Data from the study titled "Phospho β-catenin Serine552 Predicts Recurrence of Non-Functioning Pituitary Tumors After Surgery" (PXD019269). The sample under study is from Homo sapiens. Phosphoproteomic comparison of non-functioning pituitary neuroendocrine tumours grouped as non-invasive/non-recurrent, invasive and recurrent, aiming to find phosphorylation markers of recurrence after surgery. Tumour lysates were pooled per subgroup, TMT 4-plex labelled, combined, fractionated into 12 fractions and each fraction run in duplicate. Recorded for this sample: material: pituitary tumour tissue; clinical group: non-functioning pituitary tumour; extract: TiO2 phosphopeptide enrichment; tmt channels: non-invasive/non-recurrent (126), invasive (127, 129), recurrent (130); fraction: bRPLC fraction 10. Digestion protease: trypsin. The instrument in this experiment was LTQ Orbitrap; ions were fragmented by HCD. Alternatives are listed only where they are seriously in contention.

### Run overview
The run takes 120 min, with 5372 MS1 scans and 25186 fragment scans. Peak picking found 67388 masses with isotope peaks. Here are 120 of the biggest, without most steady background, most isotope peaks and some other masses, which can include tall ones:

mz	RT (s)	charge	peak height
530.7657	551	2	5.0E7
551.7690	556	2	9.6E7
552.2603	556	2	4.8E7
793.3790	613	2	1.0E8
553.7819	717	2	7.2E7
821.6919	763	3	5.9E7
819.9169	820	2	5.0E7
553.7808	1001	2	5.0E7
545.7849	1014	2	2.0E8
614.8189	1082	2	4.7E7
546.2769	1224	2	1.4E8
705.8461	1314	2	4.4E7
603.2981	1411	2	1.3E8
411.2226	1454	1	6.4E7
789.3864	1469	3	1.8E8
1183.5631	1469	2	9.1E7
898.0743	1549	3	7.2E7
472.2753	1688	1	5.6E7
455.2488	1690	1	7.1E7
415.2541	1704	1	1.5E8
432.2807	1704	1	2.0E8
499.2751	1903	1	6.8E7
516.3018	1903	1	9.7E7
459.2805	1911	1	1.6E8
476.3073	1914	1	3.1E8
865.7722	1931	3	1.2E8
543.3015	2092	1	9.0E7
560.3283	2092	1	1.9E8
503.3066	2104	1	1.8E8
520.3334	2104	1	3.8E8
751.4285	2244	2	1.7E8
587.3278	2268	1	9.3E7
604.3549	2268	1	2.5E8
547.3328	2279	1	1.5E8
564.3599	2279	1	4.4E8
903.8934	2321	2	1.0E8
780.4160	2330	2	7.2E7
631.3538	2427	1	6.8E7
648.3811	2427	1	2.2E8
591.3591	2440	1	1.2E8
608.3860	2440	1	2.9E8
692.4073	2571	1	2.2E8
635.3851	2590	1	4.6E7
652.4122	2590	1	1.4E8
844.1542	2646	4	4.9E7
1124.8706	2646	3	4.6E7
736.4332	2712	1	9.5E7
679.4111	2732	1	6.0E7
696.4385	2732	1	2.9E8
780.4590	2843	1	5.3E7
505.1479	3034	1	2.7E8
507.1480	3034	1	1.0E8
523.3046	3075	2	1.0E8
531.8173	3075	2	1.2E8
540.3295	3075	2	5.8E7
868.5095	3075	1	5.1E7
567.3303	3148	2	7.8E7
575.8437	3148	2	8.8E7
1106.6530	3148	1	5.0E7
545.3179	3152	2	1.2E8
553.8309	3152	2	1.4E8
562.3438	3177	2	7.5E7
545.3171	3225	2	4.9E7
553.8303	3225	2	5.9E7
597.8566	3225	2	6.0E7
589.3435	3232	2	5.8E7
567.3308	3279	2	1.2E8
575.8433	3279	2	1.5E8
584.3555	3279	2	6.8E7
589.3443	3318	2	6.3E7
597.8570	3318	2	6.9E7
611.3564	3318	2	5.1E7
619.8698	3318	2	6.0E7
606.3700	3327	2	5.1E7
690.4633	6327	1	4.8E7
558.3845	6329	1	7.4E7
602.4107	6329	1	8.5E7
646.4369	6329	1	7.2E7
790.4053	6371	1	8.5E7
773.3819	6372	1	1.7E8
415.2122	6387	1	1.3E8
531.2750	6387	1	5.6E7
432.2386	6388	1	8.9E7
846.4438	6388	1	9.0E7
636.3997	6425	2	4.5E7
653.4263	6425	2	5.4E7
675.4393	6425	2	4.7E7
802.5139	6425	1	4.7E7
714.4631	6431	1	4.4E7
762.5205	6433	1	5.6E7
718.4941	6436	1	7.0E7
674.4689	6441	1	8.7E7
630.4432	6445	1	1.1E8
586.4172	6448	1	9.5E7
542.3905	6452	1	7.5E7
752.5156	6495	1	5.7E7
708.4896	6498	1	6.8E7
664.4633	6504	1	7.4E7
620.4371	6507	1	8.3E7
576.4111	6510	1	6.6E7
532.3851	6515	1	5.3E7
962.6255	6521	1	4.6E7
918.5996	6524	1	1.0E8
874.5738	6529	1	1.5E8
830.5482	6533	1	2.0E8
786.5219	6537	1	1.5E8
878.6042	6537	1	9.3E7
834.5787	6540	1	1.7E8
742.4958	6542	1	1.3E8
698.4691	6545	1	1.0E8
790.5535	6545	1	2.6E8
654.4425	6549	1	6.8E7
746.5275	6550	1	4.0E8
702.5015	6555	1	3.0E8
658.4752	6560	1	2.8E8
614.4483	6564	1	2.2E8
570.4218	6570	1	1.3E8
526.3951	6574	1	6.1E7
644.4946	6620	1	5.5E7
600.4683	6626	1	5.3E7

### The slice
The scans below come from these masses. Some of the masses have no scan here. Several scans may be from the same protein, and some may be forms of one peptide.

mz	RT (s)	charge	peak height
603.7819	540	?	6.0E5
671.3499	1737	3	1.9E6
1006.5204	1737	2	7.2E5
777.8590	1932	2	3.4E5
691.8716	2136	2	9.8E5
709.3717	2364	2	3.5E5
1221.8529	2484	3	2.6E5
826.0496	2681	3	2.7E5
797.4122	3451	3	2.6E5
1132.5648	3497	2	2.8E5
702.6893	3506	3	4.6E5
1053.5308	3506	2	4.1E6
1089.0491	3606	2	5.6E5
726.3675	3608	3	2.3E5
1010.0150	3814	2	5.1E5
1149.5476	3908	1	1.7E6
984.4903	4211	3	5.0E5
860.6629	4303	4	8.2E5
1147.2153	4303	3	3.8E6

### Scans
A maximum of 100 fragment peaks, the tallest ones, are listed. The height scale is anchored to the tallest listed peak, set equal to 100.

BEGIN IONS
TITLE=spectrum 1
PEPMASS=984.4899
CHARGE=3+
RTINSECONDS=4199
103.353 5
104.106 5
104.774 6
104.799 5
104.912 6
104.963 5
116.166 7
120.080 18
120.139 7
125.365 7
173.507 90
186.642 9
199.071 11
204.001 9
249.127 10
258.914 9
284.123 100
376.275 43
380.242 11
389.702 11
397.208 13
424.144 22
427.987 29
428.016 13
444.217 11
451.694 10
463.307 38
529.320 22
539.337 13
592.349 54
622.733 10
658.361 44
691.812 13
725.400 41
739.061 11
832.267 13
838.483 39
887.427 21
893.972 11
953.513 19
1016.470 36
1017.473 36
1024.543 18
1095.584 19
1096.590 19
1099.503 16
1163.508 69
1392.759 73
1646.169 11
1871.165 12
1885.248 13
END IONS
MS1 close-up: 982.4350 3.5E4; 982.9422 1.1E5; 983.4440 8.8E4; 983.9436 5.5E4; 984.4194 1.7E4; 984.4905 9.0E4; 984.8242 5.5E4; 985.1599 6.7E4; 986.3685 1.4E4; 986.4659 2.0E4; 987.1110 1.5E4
Identified fragments:
376.275: y1
463.307: y2
592.349: y3
838.483: y5
953.513: y6
1024.543: y7
1095.584: y8
1392.759: y11
529.320: b3
658.361: b4
887.427: b6
1016.470: b7
1163.508: b8
1099.503: b8-CH4SO
284.123: int. PAD
397.208: int. PADL
120.080: imm F
1017.473: b7 iso1
1096.590: y8 iso1
Assignment: (+229.16)-AEVENDEM(+15.99)PADLPSLAADFVESK(+229.16) (firm)

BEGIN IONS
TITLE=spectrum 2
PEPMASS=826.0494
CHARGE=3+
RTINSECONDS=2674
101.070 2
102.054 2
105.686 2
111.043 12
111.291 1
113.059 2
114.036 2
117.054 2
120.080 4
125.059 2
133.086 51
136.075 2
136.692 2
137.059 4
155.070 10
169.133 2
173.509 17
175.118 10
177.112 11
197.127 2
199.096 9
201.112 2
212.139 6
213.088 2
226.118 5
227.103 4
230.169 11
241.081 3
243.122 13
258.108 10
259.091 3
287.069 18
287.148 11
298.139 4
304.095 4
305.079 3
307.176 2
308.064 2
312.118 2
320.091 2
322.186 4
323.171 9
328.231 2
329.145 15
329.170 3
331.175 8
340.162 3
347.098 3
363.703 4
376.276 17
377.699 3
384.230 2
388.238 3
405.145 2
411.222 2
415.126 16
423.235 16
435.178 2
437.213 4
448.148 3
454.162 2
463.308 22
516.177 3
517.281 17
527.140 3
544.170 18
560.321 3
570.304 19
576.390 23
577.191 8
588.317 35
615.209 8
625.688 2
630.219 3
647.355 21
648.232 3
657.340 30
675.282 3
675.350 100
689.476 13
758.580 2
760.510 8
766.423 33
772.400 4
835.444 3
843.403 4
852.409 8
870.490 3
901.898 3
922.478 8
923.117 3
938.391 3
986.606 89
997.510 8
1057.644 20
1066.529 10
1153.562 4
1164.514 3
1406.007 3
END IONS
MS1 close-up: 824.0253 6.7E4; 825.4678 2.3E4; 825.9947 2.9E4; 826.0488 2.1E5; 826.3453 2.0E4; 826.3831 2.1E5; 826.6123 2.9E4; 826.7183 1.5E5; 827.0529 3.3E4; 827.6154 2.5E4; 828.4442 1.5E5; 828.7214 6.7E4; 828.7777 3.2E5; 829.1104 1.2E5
Identified fragments:
175.118: y1
322.186: y2
423.235: y3
570.304: y4
766.423: y6
1164.514: y10
388.238: b2
517.281: b3
588.317: b4
675.350: b5
772.400: b6
997.510: b8
835.444: y7-H3PO4
922.478: y8-H3PO4
1066.529: y10-H3PO4
1153.562: y11-H3PO4
852.409: y16-H3PO4 2+
657.340: b5-H2O
560.321: a4
647.355: a5
323.171: int. PPQ
340.162: int. PQN
437.213: int. PPQN
101.070: imm Q
102.054: imm E
120.080: imm F
230.169: intact tag
Assignment: (+229.16)-GTEASPPQNNSGSSS(+79.97)PVFTFR (good); else (+229.16)-GTEASPPQNNSGSS(+79.97)SPVFTFR (speculative)

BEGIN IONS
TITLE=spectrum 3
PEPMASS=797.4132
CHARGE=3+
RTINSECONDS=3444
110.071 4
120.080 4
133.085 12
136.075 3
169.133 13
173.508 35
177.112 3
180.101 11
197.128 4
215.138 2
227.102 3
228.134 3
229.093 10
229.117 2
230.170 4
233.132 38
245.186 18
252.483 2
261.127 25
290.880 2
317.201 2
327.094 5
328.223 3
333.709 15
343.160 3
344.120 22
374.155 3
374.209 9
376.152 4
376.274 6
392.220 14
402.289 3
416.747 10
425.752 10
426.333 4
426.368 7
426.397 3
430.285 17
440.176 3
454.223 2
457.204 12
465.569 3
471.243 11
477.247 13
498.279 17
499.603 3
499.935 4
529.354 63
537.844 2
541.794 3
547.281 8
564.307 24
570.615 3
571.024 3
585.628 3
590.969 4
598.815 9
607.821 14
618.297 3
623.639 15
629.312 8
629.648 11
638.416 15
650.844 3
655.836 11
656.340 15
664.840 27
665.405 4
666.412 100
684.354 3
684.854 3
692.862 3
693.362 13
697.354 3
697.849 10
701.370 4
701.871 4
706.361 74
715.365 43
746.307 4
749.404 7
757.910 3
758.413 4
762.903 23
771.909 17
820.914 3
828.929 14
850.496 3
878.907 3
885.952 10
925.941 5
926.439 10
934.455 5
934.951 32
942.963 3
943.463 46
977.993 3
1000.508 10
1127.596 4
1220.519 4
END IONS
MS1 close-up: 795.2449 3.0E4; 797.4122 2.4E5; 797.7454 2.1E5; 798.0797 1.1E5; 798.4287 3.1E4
Identified fragments:
245.186: y2
392.220: y3
317.201: b1
430.285: b2
529.354: b3
666.412: b4
333.709: b4 2+
850.496: b6
425.752: b6 2+
1127.596: b8
564.307: b8 2+
607.821: b9 2+
664.840: b10 2+
715.365: b11 2+
771.909: b12 2+
828.929: b13 2+
885.952: b14 2+
943.463: b15 2+
328.223: y3-CH4SO
374.209: y3-H2O
416.747: b6-H2O 2+
498.279: b7-H2O 2+
598.815: b9-H2O 2+
655.836: b10-H2O 2+
706.361: b11-H2O 2+
762.903: b12-H2O 2+
934.455: b15-H2O 2+
934.951: b15-NH3 2+
402.289: a2
638.416: a4
197.128: int. TL-H2O
215.138: int. TL
228.134: int. LN
229.093: int. NN
229.117: int. DI
233.132: int. IM(+15.99)-CO
261.127: int. IM(+15.99)
343.160: int. NDI
344.120: int. NND
376.152: int. DIM(+15.99)
457.204: int. LNND
110.071: imm H
136.075: imm Y
230.170: intact tag
656.340: b10-H2O 2+ iso1
Assignment: (+229.16)-SIVHPSYNSNTLNNDIM(+15.99)LI (firm)

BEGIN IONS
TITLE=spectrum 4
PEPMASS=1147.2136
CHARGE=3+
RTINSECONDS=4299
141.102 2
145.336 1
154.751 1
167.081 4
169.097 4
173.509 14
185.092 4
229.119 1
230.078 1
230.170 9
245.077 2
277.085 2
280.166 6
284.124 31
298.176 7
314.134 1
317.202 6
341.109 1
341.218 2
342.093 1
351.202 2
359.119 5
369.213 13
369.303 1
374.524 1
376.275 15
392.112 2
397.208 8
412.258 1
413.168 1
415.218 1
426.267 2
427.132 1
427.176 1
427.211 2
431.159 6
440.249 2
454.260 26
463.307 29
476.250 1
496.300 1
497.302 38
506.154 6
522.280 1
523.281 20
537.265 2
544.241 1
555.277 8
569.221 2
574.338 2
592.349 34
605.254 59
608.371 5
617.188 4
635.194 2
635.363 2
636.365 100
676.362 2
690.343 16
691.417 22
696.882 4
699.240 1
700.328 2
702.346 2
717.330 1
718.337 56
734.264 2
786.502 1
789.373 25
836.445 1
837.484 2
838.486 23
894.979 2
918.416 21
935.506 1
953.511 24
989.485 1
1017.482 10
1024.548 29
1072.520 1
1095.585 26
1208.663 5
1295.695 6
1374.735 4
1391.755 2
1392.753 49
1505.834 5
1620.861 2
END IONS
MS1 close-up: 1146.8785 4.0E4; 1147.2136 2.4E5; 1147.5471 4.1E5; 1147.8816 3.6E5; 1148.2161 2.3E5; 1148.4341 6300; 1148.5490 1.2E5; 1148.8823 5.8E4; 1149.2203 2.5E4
Against scan 1, this peptide measures about 488.17 Da heavier. Recurring here: scan 1's y1, y2, y3, y5, y6, y7, y8 and y11. Shifted by that mass: scan 1's b3 to 1017.482 (b7 here).
Identified fragments:
376.275: y1
463.307: y2
592.349: y3
691.417: y4
838.486: y5
953.511: y6
1024.548: y7
1095.585: y8
1208.663: y9
1295.695: y10
1392.753: y11
696.882: y11 2+
1505.834: y12
1620.861: y13
894.979: y15 2+
317.202: b1
454.260: b2
605.254: b3
718.337: b4
789.373: b5
918.416: b6
1017.482: b7
574.338: y3-H2O
935.506: y6-H2O
1374.735: y11-H2O
700.328: b4-H2O
426.267: a2
690.343: a4
989.485: a7
141.102: int. PA-CO
167.081: int. PS-H2O
169.097: int. PA
185.092: int. PS
229.119: int. EV
230.078: int. ND
245.077: int. DE
277.085: int. EM(+15.99)
280.166: int. LPS-H2O
284.124: int. PAD
298.176: int. LPS
341.109: int. END-H2O
359.119: int. END
369.213: int. PSLA
392.112: int. DEM(+15.99)
397.208: int. PADL
431.159: int. M(+15.99)PAD
440.249: int. PSLAA
506.154: int. NDEM(+15.99)
555.277: int. PSLAAD
230.170: intact tag
Assignment: (+229.16)-SHC(+47.98)IAEVENDEM(+15.99)PADLPSLAADFVESK(+229.16) (good)

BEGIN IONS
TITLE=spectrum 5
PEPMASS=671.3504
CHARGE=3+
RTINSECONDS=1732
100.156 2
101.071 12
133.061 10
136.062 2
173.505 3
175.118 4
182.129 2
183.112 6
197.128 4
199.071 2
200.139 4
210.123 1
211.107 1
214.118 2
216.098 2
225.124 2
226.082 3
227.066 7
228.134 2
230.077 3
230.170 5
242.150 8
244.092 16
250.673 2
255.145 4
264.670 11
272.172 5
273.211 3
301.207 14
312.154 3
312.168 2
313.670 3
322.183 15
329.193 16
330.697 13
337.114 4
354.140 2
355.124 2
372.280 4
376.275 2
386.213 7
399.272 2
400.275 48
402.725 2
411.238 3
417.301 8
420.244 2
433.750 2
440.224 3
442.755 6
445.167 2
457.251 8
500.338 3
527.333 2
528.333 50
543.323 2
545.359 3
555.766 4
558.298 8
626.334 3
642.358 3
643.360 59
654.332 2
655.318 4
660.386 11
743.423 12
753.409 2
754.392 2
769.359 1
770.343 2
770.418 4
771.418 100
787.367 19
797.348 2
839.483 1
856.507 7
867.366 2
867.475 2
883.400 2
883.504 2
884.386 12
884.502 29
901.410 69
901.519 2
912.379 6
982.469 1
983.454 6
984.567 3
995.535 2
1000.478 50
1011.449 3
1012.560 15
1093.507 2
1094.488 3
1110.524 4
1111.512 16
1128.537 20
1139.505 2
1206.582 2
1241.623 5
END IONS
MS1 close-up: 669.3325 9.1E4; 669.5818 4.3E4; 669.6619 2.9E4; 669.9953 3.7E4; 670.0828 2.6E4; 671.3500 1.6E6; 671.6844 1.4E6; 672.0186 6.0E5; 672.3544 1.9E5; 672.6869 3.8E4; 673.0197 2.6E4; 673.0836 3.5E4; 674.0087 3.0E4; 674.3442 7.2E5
Identified fragments:
175.118: y1
272.172: y2
329.193: y3
457.251: y4
558.298: y5
787.367: y7
901.410: y8
1000.478: y9
1128.537: y10
1241.623: y11
301.207: b1
400.275: b2
528.333: b3
643.360: b4
771.418: b5
884.502: b6
1012.560: b7
255.145: y2-NH3
312.168: y3-NH3
440.224: y4-NH3
654.332: y6-H2O
655.318: y6-NH3
769.359: y7-H2O
770.343: y7-NH3
883.400: y8-H2O
884.386: y8-NH3
982.469: y9-H2O
983.454: y9-NH3
1110.524: y10-H2O
1111.512: y10-NH3
555.766: y10-H2O 2+
626.334: b4-NH3
753.409: b5-H2O
754.392: b5-NH3
867.475: b6-NH3
995.535: b7-NH3
273.211: a1
372.280: a2
500.338: a3
743.423: a5
856.507: a6
984.567: a7
200.139: int. VQ-CO
214.118: int. VN
216.098: int. NT
228.134: int. VQ
230.077: int. ND
242.150: int. QL
244.092: int. QD
445.167: int. NDNT
101.071: imm Q
230.170: intact tag
Assignment: (+229.16)-AVQDQLQVNDNTQGPR (firm)

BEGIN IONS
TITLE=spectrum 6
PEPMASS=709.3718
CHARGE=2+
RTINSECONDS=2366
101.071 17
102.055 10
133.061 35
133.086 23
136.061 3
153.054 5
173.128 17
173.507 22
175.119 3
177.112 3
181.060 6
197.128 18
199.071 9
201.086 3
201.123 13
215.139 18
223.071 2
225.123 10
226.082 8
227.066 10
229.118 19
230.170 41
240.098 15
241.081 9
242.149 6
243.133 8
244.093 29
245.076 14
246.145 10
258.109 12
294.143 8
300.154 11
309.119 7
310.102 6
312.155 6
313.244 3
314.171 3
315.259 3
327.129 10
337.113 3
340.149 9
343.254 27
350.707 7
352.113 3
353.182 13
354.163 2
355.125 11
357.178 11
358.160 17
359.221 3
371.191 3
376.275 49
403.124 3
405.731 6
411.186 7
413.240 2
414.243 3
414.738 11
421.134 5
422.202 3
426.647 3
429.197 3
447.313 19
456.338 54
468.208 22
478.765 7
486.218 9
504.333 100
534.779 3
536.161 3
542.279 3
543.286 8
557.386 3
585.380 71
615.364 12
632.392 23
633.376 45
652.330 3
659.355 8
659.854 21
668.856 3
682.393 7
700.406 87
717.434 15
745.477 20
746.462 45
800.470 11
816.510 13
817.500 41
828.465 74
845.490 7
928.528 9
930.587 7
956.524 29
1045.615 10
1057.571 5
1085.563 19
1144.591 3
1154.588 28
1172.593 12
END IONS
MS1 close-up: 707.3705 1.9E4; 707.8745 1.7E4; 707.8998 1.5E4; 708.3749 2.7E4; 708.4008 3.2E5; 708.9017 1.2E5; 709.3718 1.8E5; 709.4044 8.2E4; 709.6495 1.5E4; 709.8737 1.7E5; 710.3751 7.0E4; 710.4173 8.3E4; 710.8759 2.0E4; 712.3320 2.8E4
Identified fragments:
133.061: y1
246.145: y2
343.254: b1
456.338: b2
585.380: b3
700.406: b4
828.465: b5
956.524: b6
1085.563: b7
1172.593: b8
229.118: y2-NH3
682.393: b4-H2O
1154.588: b8-H2O
315.259: a1
557.386: a3
800.470: a5
928.528: a6
1057.571: a7
340.149: int. IED-H2O
358.160: int. IED
486.218: int. IEDQ
101.071: imm Q
102.055: imm E
230.170: intact tag
Assignment: (+229.16)-IIEDQQESLN (firm)

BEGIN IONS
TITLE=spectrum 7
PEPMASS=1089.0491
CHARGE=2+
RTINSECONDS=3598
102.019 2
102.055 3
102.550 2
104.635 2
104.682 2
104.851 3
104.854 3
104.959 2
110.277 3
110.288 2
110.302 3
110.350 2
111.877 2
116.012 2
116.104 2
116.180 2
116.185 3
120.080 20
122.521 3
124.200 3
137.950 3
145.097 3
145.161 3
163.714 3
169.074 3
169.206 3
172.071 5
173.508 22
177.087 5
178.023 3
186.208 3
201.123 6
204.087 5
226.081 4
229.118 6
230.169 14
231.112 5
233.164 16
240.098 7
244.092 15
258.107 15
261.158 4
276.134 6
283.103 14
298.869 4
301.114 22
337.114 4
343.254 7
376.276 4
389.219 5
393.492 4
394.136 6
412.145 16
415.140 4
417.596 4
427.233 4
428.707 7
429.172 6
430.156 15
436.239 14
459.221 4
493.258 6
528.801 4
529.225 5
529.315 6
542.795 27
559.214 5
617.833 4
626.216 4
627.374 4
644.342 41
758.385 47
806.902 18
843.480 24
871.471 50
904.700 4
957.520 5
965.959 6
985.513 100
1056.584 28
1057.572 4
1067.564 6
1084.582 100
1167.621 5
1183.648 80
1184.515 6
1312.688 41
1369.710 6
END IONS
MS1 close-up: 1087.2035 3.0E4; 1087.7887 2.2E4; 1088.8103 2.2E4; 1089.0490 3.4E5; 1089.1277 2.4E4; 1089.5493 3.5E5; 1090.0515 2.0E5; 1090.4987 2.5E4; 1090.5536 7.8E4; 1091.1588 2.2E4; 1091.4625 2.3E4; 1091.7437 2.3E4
Identified fragments:
177.087: y2
343.254: b1
529.315: b3
644.342: b4
758.385: b5
871.471: b6
985.513: b7
1084.582: b8
1183.648: b9
1312.688: b10
1369.710: b11
957.520: a7
1056.584: a8
172.071: int. GN
201.123: int. IS
226.081: int. NE-H2O
229.118: int. VE
233.164: int. FI-CO
240.098: int. EQ-H2O
244.092: int. NE
258.107: int. EQ
261.158: int. FI
276.134: int. QF
283.103: int. EGN-H2O
301.114: int. EGN
389.219: int. QFI
429.172: int. GNEQ
430.156: int. EGNE
102.055: imm E
120.080: imm F
230.169: intact tag
Assignment: (+229.16)-LGEDNINVVEGNEQFISA (firm)

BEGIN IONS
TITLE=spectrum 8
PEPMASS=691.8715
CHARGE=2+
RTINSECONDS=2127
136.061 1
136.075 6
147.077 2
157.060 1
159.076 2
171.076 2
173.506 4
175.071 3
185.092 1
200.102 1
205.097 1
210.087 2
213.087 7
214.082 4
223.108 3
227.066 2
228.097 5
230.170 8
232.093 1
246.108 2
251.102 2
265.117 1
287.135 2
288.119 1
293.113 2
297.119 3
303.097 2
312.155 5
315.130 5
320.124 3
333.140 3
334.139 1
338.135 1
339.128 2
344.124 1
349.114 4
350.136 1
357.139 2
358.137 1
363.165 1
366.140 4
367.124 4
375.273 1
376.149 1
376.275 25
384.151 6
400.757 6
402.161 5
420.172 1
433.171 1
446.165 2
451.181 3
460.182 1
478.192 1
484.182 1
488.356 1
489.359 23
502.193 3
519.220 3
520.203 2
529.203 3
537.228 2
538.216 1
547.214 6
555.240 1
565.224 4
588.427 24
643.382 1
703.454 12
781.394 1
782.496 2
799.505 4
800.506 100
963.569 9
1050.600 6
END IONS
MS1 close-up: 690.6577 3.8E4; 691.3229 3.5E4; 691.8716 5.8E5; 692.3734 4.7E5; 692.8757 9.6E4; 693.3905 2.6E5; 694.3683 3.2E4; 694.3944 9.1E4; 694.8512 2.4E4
Identified fragments:
376.275: y1
489.359: y2
588.427: y3
703.454: y4
800.506: y5
400.757: y5 2+
963.569: y6
1050.600: y7
175.071: b2
232.093: b3
333.140: b4
420.172: b5
782.496: y5-H2O
157.060: b2-H2O
214.082: b3-H2O
315.130: b4-H2O
402.161: b5-H2O
565.224: b6-H2O
147.077: a2
159.076: int. GT
185.092: int. PD-CO
213.087: int. PD
223.108: int. SY-CO
228.097: int. SGT-H2O
246.108: int. SGT
251.102: int. SY
312.155: int. PDV
376.149: int. YPD
136.075: imm Y
230.170: intact tag
Assignment: SSGTSYPDVLK(+229.16) (firm)

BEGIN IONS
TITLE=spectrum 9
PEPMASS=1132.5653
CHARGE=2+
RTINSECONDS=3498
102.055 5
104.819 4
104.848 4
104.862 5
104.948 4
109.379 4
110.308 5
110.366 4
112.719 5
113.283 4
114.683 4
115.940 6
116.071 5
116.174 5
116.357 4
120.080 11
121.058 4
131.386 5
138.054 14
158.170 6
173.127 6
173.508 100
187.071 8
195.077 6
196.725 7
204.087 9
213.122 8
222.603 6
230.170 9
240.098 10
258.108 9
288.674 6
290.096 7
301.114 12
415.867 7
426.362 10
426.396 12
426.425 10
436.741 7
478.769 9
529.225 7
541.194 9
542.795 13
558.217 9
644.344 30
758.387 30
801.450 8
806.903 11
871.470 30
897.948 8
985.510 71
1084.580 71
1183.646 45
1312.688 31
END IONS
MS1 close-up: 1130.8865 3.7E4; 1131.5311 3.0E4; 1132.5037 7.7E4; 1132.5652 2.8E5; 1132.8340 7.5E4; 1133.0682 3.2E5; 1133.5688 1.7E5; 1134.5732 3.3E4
Against scan 7, this peptide measures about 87.03 Da heavier. Shared peaks include scan 7's b4, b5, b6, b7, b8, b9 and b10.
Identified fragments:
644.344: b4
758.387: b5
871.470: b6
985.510: b7
1084.580: b8
1183.646: b9
1312.688: b10
187.071: int. GE
240.098: int. EQ-H2O
258.108: int. EQ
301.114: int. EGN
102.055: imm E
120.080: imm F
230.170: intact tag
Assignment: (+229.16)-LGEDNINVVEGNEQFISAS (good)

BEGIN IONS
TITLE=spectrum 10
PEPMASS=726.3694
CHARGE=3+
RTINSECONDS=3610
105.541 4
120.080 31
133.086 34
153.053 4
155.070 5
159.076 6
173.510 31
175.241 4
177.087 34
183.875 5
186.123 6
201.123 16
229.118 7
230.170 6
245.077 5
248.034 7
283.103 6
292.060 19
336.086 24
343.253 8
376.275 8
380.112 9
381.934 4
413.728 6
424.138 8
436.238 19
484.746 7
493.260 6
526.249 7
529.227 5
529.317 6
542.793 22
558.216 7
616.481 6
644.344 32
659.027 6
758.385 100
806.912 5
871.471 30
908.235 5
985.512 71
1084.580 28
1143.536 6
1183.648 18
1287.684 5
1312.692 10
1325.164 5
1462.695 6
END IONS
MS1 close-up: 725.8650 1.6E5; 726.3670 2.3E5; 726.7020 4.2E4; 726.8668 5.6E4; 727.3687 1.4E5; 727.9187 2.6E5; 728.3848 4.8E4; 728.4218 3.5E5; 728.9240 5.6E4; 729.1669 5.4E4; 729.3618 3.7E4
The same neutral mass as scan 7, in a different charge state and at about the same time. Recurring here: scan 7's b4, b5, b6, b7, b8, b9, b10 and y2.
Identified fragments:
177.087: y2
343.253: b1
529.317: b3
644.344: b4
758.385: b5
871.471: b6
985.512: b7
1084.580: b8
1183.648: b9
1312.692: b10
159.076: y2-H2O
201.123: int. IS
229.118: int. VE
245.077: int. ED
120.080: imm F
230.170: intact tag
Assignment: (+229.16)-LGEDNINVVEGNEQFISA (firm)

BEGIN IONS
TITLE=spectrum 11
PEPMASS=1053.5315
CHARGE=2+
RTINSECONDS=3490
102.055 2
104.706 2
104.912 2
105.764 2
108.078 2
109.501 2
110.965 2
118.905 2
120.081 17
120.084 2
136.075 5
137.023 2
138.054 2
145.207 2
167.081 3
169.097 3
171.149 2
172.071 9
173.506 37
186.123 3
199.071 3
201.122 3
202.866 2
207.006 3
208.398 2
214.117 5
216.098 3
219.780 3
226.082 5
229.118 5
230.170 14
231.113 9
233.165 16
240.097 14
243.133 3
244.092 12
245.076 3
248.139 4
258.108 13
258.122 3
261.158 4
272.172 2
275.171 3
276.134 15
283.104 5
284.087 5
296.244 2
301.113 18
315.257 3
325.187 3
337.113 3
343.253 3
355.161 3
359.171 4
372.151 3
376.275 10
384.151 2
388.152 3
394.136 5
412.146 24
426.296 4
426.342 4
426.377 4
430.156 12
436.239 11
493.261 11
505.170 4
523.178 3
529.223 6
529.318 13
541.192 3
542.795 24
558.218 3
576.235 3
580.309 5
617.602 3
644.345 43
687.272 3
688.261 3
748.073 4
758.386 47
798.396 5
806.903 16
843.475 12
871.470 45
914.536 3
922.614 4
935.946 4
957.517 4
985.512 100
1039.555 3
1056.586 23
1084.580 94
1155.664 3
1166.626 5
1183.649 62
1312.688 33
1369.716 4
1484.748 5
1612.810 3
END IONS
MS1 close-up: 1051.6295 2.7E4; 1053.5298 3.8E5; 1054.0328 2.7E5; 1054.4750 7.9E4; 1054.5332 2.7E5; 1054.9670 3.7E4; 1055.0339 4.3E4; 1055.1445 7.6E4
Relative to scan 7, the neutral mass is about 71.04 Da lighter. The peaks in common include that scan's b4, b5, b6, b7, b8, b9, b10 and b11.
Identified fragments:
343.253: b1
529.318: b3
644.345: b4
758.386: b5
871.470: b6
985.512: b7
1084.580: b8
1183.649: b9
1312.688: b10
1369.716: b11
1612.810: b13
201.122: y2-H2O
1166.626: b9-NH3
315.257: a1
843.475: a6
957.517: a7
1056.586: a8
172.071: int. GN
186.123: int. NV-CO
214.117: int. NV
216.098: int. NE-CO
226.082: int. NE-H2O
229.118: int. VE
233.165: int. FI-CO
240.097: int. EQ-H2O
244.092: int. NE
245.076: int. ED
248.139: int. QF-CO
258.108: int. EQ
261.158: int. FI
276.134: int. QF
283.104: int. EGN-H2O
301.113: int. EGN
372.151: int. NEQ
430.156: int. EGNE
102.055: imm E
120.081: imm F
230.170: intact tag
Assignment: (+229.16)-LGEDNINVVEGNEQFIS (firm)

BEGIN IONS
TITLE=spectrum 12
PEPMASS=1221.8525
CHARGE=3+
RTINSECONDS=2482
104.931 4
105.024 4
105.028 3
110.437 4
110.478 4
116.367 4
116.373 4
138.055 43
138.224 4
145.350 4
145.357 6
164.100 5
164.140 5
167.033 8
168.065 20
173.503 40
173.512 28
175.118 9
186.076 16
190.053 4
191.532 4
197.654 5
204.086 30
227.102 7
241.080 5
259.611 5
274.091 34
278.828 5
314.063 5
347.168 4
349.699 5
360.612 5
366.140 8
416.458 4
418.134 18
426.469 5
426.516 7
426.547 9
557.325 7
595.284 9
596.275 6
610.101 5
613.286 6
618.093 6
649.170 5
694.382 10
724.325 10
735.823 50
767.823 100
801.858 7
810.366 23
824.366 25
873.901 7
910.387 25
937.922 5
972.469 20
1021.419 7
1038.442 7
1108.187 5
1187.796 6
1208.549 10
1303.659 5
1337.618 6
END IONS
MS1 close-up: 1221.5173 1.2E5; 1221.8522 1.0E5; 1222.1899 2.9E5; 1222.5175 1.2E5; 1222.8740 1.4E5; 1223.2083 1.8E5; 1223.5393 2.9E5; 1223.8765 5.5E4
Identified fragments:
175.118: y1
595.284: y5
724.325: y6
910.387: y8
1038.442: y9
1208.549: y11
557.325: b3
694.382: b4
1021.419: y9-NH3
Assignment: (+229.16)-QQAHY(+79.97)DAM(+15.99)DNDIVQGAEDQGIQGEEGAYER selected as M+1 (fair)

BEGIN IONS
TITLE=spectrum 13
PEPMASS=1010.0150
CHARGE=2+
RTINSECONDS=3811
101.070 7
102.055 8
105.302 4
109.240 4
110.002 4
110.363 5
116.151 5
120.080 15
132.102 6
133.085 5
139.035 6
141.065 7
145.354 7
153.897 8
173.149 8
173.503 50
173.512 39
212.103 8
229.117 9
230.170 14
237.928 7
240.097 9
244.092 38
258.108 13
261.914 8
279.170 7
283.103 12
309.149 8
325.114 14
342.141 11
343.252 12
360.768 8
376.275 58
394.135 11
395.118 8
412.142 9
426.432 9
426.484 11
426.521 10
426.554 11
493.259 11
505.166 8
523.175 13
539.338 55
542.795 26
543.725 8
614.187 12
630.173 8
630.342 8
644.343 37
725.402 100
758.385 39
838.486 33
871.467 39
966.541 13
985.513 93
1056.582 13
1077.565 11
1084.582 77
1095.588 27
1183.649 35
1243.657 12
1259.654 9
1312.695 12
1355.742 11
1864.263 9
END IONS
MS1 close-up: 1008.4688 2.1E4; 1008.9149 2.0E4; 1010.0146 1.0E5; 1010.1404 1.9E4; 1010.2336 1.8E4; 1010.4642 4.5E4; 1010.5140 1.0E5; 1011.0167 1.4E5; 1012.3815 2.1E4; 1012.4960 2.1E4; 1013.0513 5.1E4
Relative to scan 11, the neutral mass is about 87.03 Da lighter. Shared peaks include that scan's b1, b4, b5, b6, b7, b8, b9 and b10.
Identified fragments:
132.102: y1
279.170: y2
343.252: b1
644.343: b4
758.385: b5
871.467: b6
985.513: b7
1084.582: b8
1183.649: b9
1312.695: b10
1056.582: a8
101.070: imm Q
102.055: imm E
120.080: imm F
230.170: intact tag
Assignment: (+229.16)-LGEDNINVVEGNEQFI (firm)

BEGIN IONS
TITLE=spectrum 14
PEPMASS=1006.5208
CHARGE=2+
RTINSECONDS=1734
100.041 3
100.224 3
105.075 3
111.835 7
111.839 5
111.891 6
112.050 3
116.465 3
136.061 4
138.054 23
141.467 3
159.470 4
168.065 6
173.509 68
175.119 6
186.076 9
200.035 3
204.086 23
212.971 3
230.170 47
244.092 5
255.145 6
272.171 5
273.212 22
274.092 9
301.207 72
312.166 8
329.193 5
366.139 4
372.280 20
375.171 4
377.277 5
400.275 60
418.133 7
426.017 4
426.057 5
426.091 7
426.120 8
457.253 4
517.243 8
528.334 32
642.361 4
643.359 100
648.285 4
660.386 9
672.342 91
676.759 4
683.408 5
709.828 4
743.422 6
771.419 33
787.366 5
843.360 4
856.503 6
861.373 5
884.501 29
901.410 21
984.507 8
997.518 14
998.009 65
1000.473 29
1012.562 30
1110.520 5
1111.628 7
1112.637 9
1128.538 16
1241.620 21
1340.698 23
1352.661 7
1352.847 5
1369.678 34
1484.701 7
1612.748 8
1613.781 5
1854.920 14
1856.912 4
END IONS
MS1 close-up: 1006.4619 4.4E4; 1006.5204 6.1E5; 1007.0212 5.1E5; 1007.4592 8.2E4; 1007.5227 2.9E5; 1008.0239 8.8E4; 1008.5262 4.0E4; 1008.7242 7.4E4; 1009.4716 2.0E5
Same neutral mass as scan 5, in a different charge state and at about the same time. The peaks in common include that scan's y2, y3, y4, y7, y8, y9, y10 and y11.
Identified fragments:
175.119: y1
272.171: y2
329.193: y3
457.253: y4
672.342: y6
787.366: y7
901.410: y8
1000.473: y9
1128.538: y10
1241.620: y11
1369.678: y12
1484.701: y13
301.207: b1
400.275: b2
528.334: b3
643.359: b4
771.419: b5
884.501: b6
1012.562: b7
1111.628: b8
1340.698: b10
255.145: y2-NH3
312.166: y3-NH3
1110.520: y10-H2O
1352.661: y12-NH3
273.212: a1
372.280: a2
743.422: a5
856.503: a6
997.518: precursor-H2O 2+
998.009: precursor-NH3 2+
244.092: int. QD
230.170: intact tag
1112.637: b8 iso1
Assignment: (+229.16)-AVQDQLQVNDNTQGPR (firm)

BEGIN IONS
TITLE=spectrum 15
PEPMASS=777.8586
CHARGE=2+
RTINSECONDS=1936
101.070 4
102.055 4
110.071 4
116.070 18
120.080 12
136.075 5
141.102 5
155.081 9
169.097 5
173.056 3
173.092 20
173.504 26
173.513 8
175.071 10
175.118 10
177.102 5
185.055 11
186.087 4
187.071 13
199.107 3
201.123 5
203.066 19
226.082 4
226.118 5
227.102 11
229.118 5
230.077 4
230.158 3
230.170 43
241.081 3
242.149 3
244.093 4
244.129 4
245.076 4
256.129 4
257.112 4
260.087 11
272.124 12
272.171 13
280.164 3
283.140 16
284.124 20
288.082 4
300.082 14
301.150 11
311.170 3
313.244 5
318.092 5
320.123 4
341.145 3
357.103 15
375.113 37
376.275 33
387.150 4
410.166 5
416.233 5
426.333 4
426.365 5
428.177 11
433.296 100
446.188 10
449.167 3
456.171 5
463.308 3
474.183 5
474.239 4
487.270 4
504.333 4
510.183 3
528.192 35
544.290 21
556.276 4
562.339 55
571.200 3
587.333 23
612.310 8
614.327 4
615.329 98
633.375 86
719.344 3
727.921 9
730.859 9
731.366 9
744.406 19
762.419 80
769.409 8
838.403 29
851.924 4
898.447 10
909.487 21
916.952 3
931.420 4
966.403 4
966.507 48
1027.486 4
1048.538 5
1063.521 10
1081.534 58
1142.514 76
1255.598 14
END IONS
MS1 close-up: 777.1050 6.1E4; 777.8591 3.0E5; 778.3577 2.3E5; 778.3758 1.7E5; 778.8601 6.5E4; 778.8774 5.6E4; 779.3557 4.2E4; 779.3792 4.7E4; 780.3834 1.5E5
Identified fragments:
376.275: y1
433.296: y2
562.339: y3
633.375: y4
762.419: y5
909.487: y6
966.507: y7
1081.534: y8
203.066: b2
318.092: b3
375.113: b4
474.183: b5
744.406: y5-H2O
1063.521: y8-H2O
185.055: b2-H2O
300.082: b3-H2O
357.103: b4-H2O
456.171: b5-H2O
571.200: b6-H2O
175.071: a2
446.188: a5
173.056: int. DG
187.071: int. EG
260.087: int. SDG
272.124: int. DGV
320.123: int. DGF
387.150: int. DGVD
449.167: int. DGFE
102.055: imm E
120.080: imm F
230.170: intact tag
Assignment: DSDGVDGFEAEGK(+229.16) (firm)

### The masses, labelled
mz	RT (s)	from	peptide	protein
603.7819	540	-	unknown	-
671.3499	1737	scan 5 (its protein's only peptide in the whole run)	(+229.16)-AVQDQLQVNDNTQGPR	SYNE3 (rests on one peptide)
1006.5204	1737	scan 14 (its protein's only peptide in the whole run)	(+229.16)-AVQDQLQVNDNTQGPR	SYNE3 (rests on one peptide)
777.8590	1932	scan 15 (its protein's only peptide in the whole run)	DSDGVDGFEAEGK(+229.16)	ZFR (rests on one peptide)
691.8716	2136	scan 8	SSGTSYPDVLK(+229.16)	PRSS1 of Bos taurus, a contaminant
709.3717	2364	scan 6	(+229.16)-IIEDQQESLN	SSB
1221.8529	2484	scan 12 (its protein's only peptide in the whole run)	(+229.16)-QQAHY(+79.97)DAM(+15.99)DNDIVQGAEDQGIQGEEGAYER selected as M+1 (uncertain)	GOLIM4, if the peptide is right (rests on one peptide)
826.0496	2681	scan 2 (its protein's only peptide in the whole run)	(+229.16)-GTEASPPQNNSGSSS(+79.97)PVFTFR (site uncertain)	CAMSAP3 (rests on one peptide)
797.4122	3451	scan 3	(+229.16)-SIVHPSYNSNTLNNDIM(+15.99)LI	PRSS1 of Bos taurus, a contaminant
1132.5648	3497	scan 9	(+229.16)-LGEDNINVVEGNEQFISAS	PRSS1 of Bos taurus, a contaminant
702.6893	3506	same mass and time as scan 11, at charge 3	(+229.16)-LGEDNINVVEGNEQFIS	PRSS1 of Bos taurus, a contaminant
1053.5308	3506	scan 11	(+229.16)-LGEDNINVVEGNEQFIS	PRSS1 of Bos taurus, a contaminant
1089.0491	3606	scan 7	(+229.16)-LGEDNINVVEGNEQFISA	PRSS1 of Bos taurus, a contaminant
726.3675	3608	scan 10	(+229.16)-LGEDNINVVEGNEQFISA	PRSS1 of Bos taurus, a contaminant
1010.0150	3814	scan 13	(+229.16)-LGEDNINVVEGNEQFI	PRSS1 of Bos taurus, a contaminant
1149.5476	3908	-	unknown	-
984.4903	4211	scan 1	(+229.16)-AEVENDEM(+15.99)PADLPSLAADFVESK(+229.16)	ALB
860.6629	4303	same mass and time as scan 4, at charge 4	(+229.16)-SHC(+47.98)IAEVENDEM(+15.99)PADLPSLAADFVESK(+229.16)	ALB
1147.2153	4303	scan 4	(+229.16)-SHC(+47.98)IAEVENDEM(+15.99)PADLPSLAADFVESK(+229.16)	ALB

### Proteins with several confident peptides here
- Scans 1 and 4: 2 peptides of Albumin (ALB, P02768). These scans cover residues 311-337 of its 609 residues.
- Scans 3, 7, 8, 9, 10, 11 and 13: 6 peptides of Serine protease 1 (PRSS1, P00760, Bos taurus), a common contaminant. These scans cover residues 73-91, 93-111 and 149-159 of its 246 residues.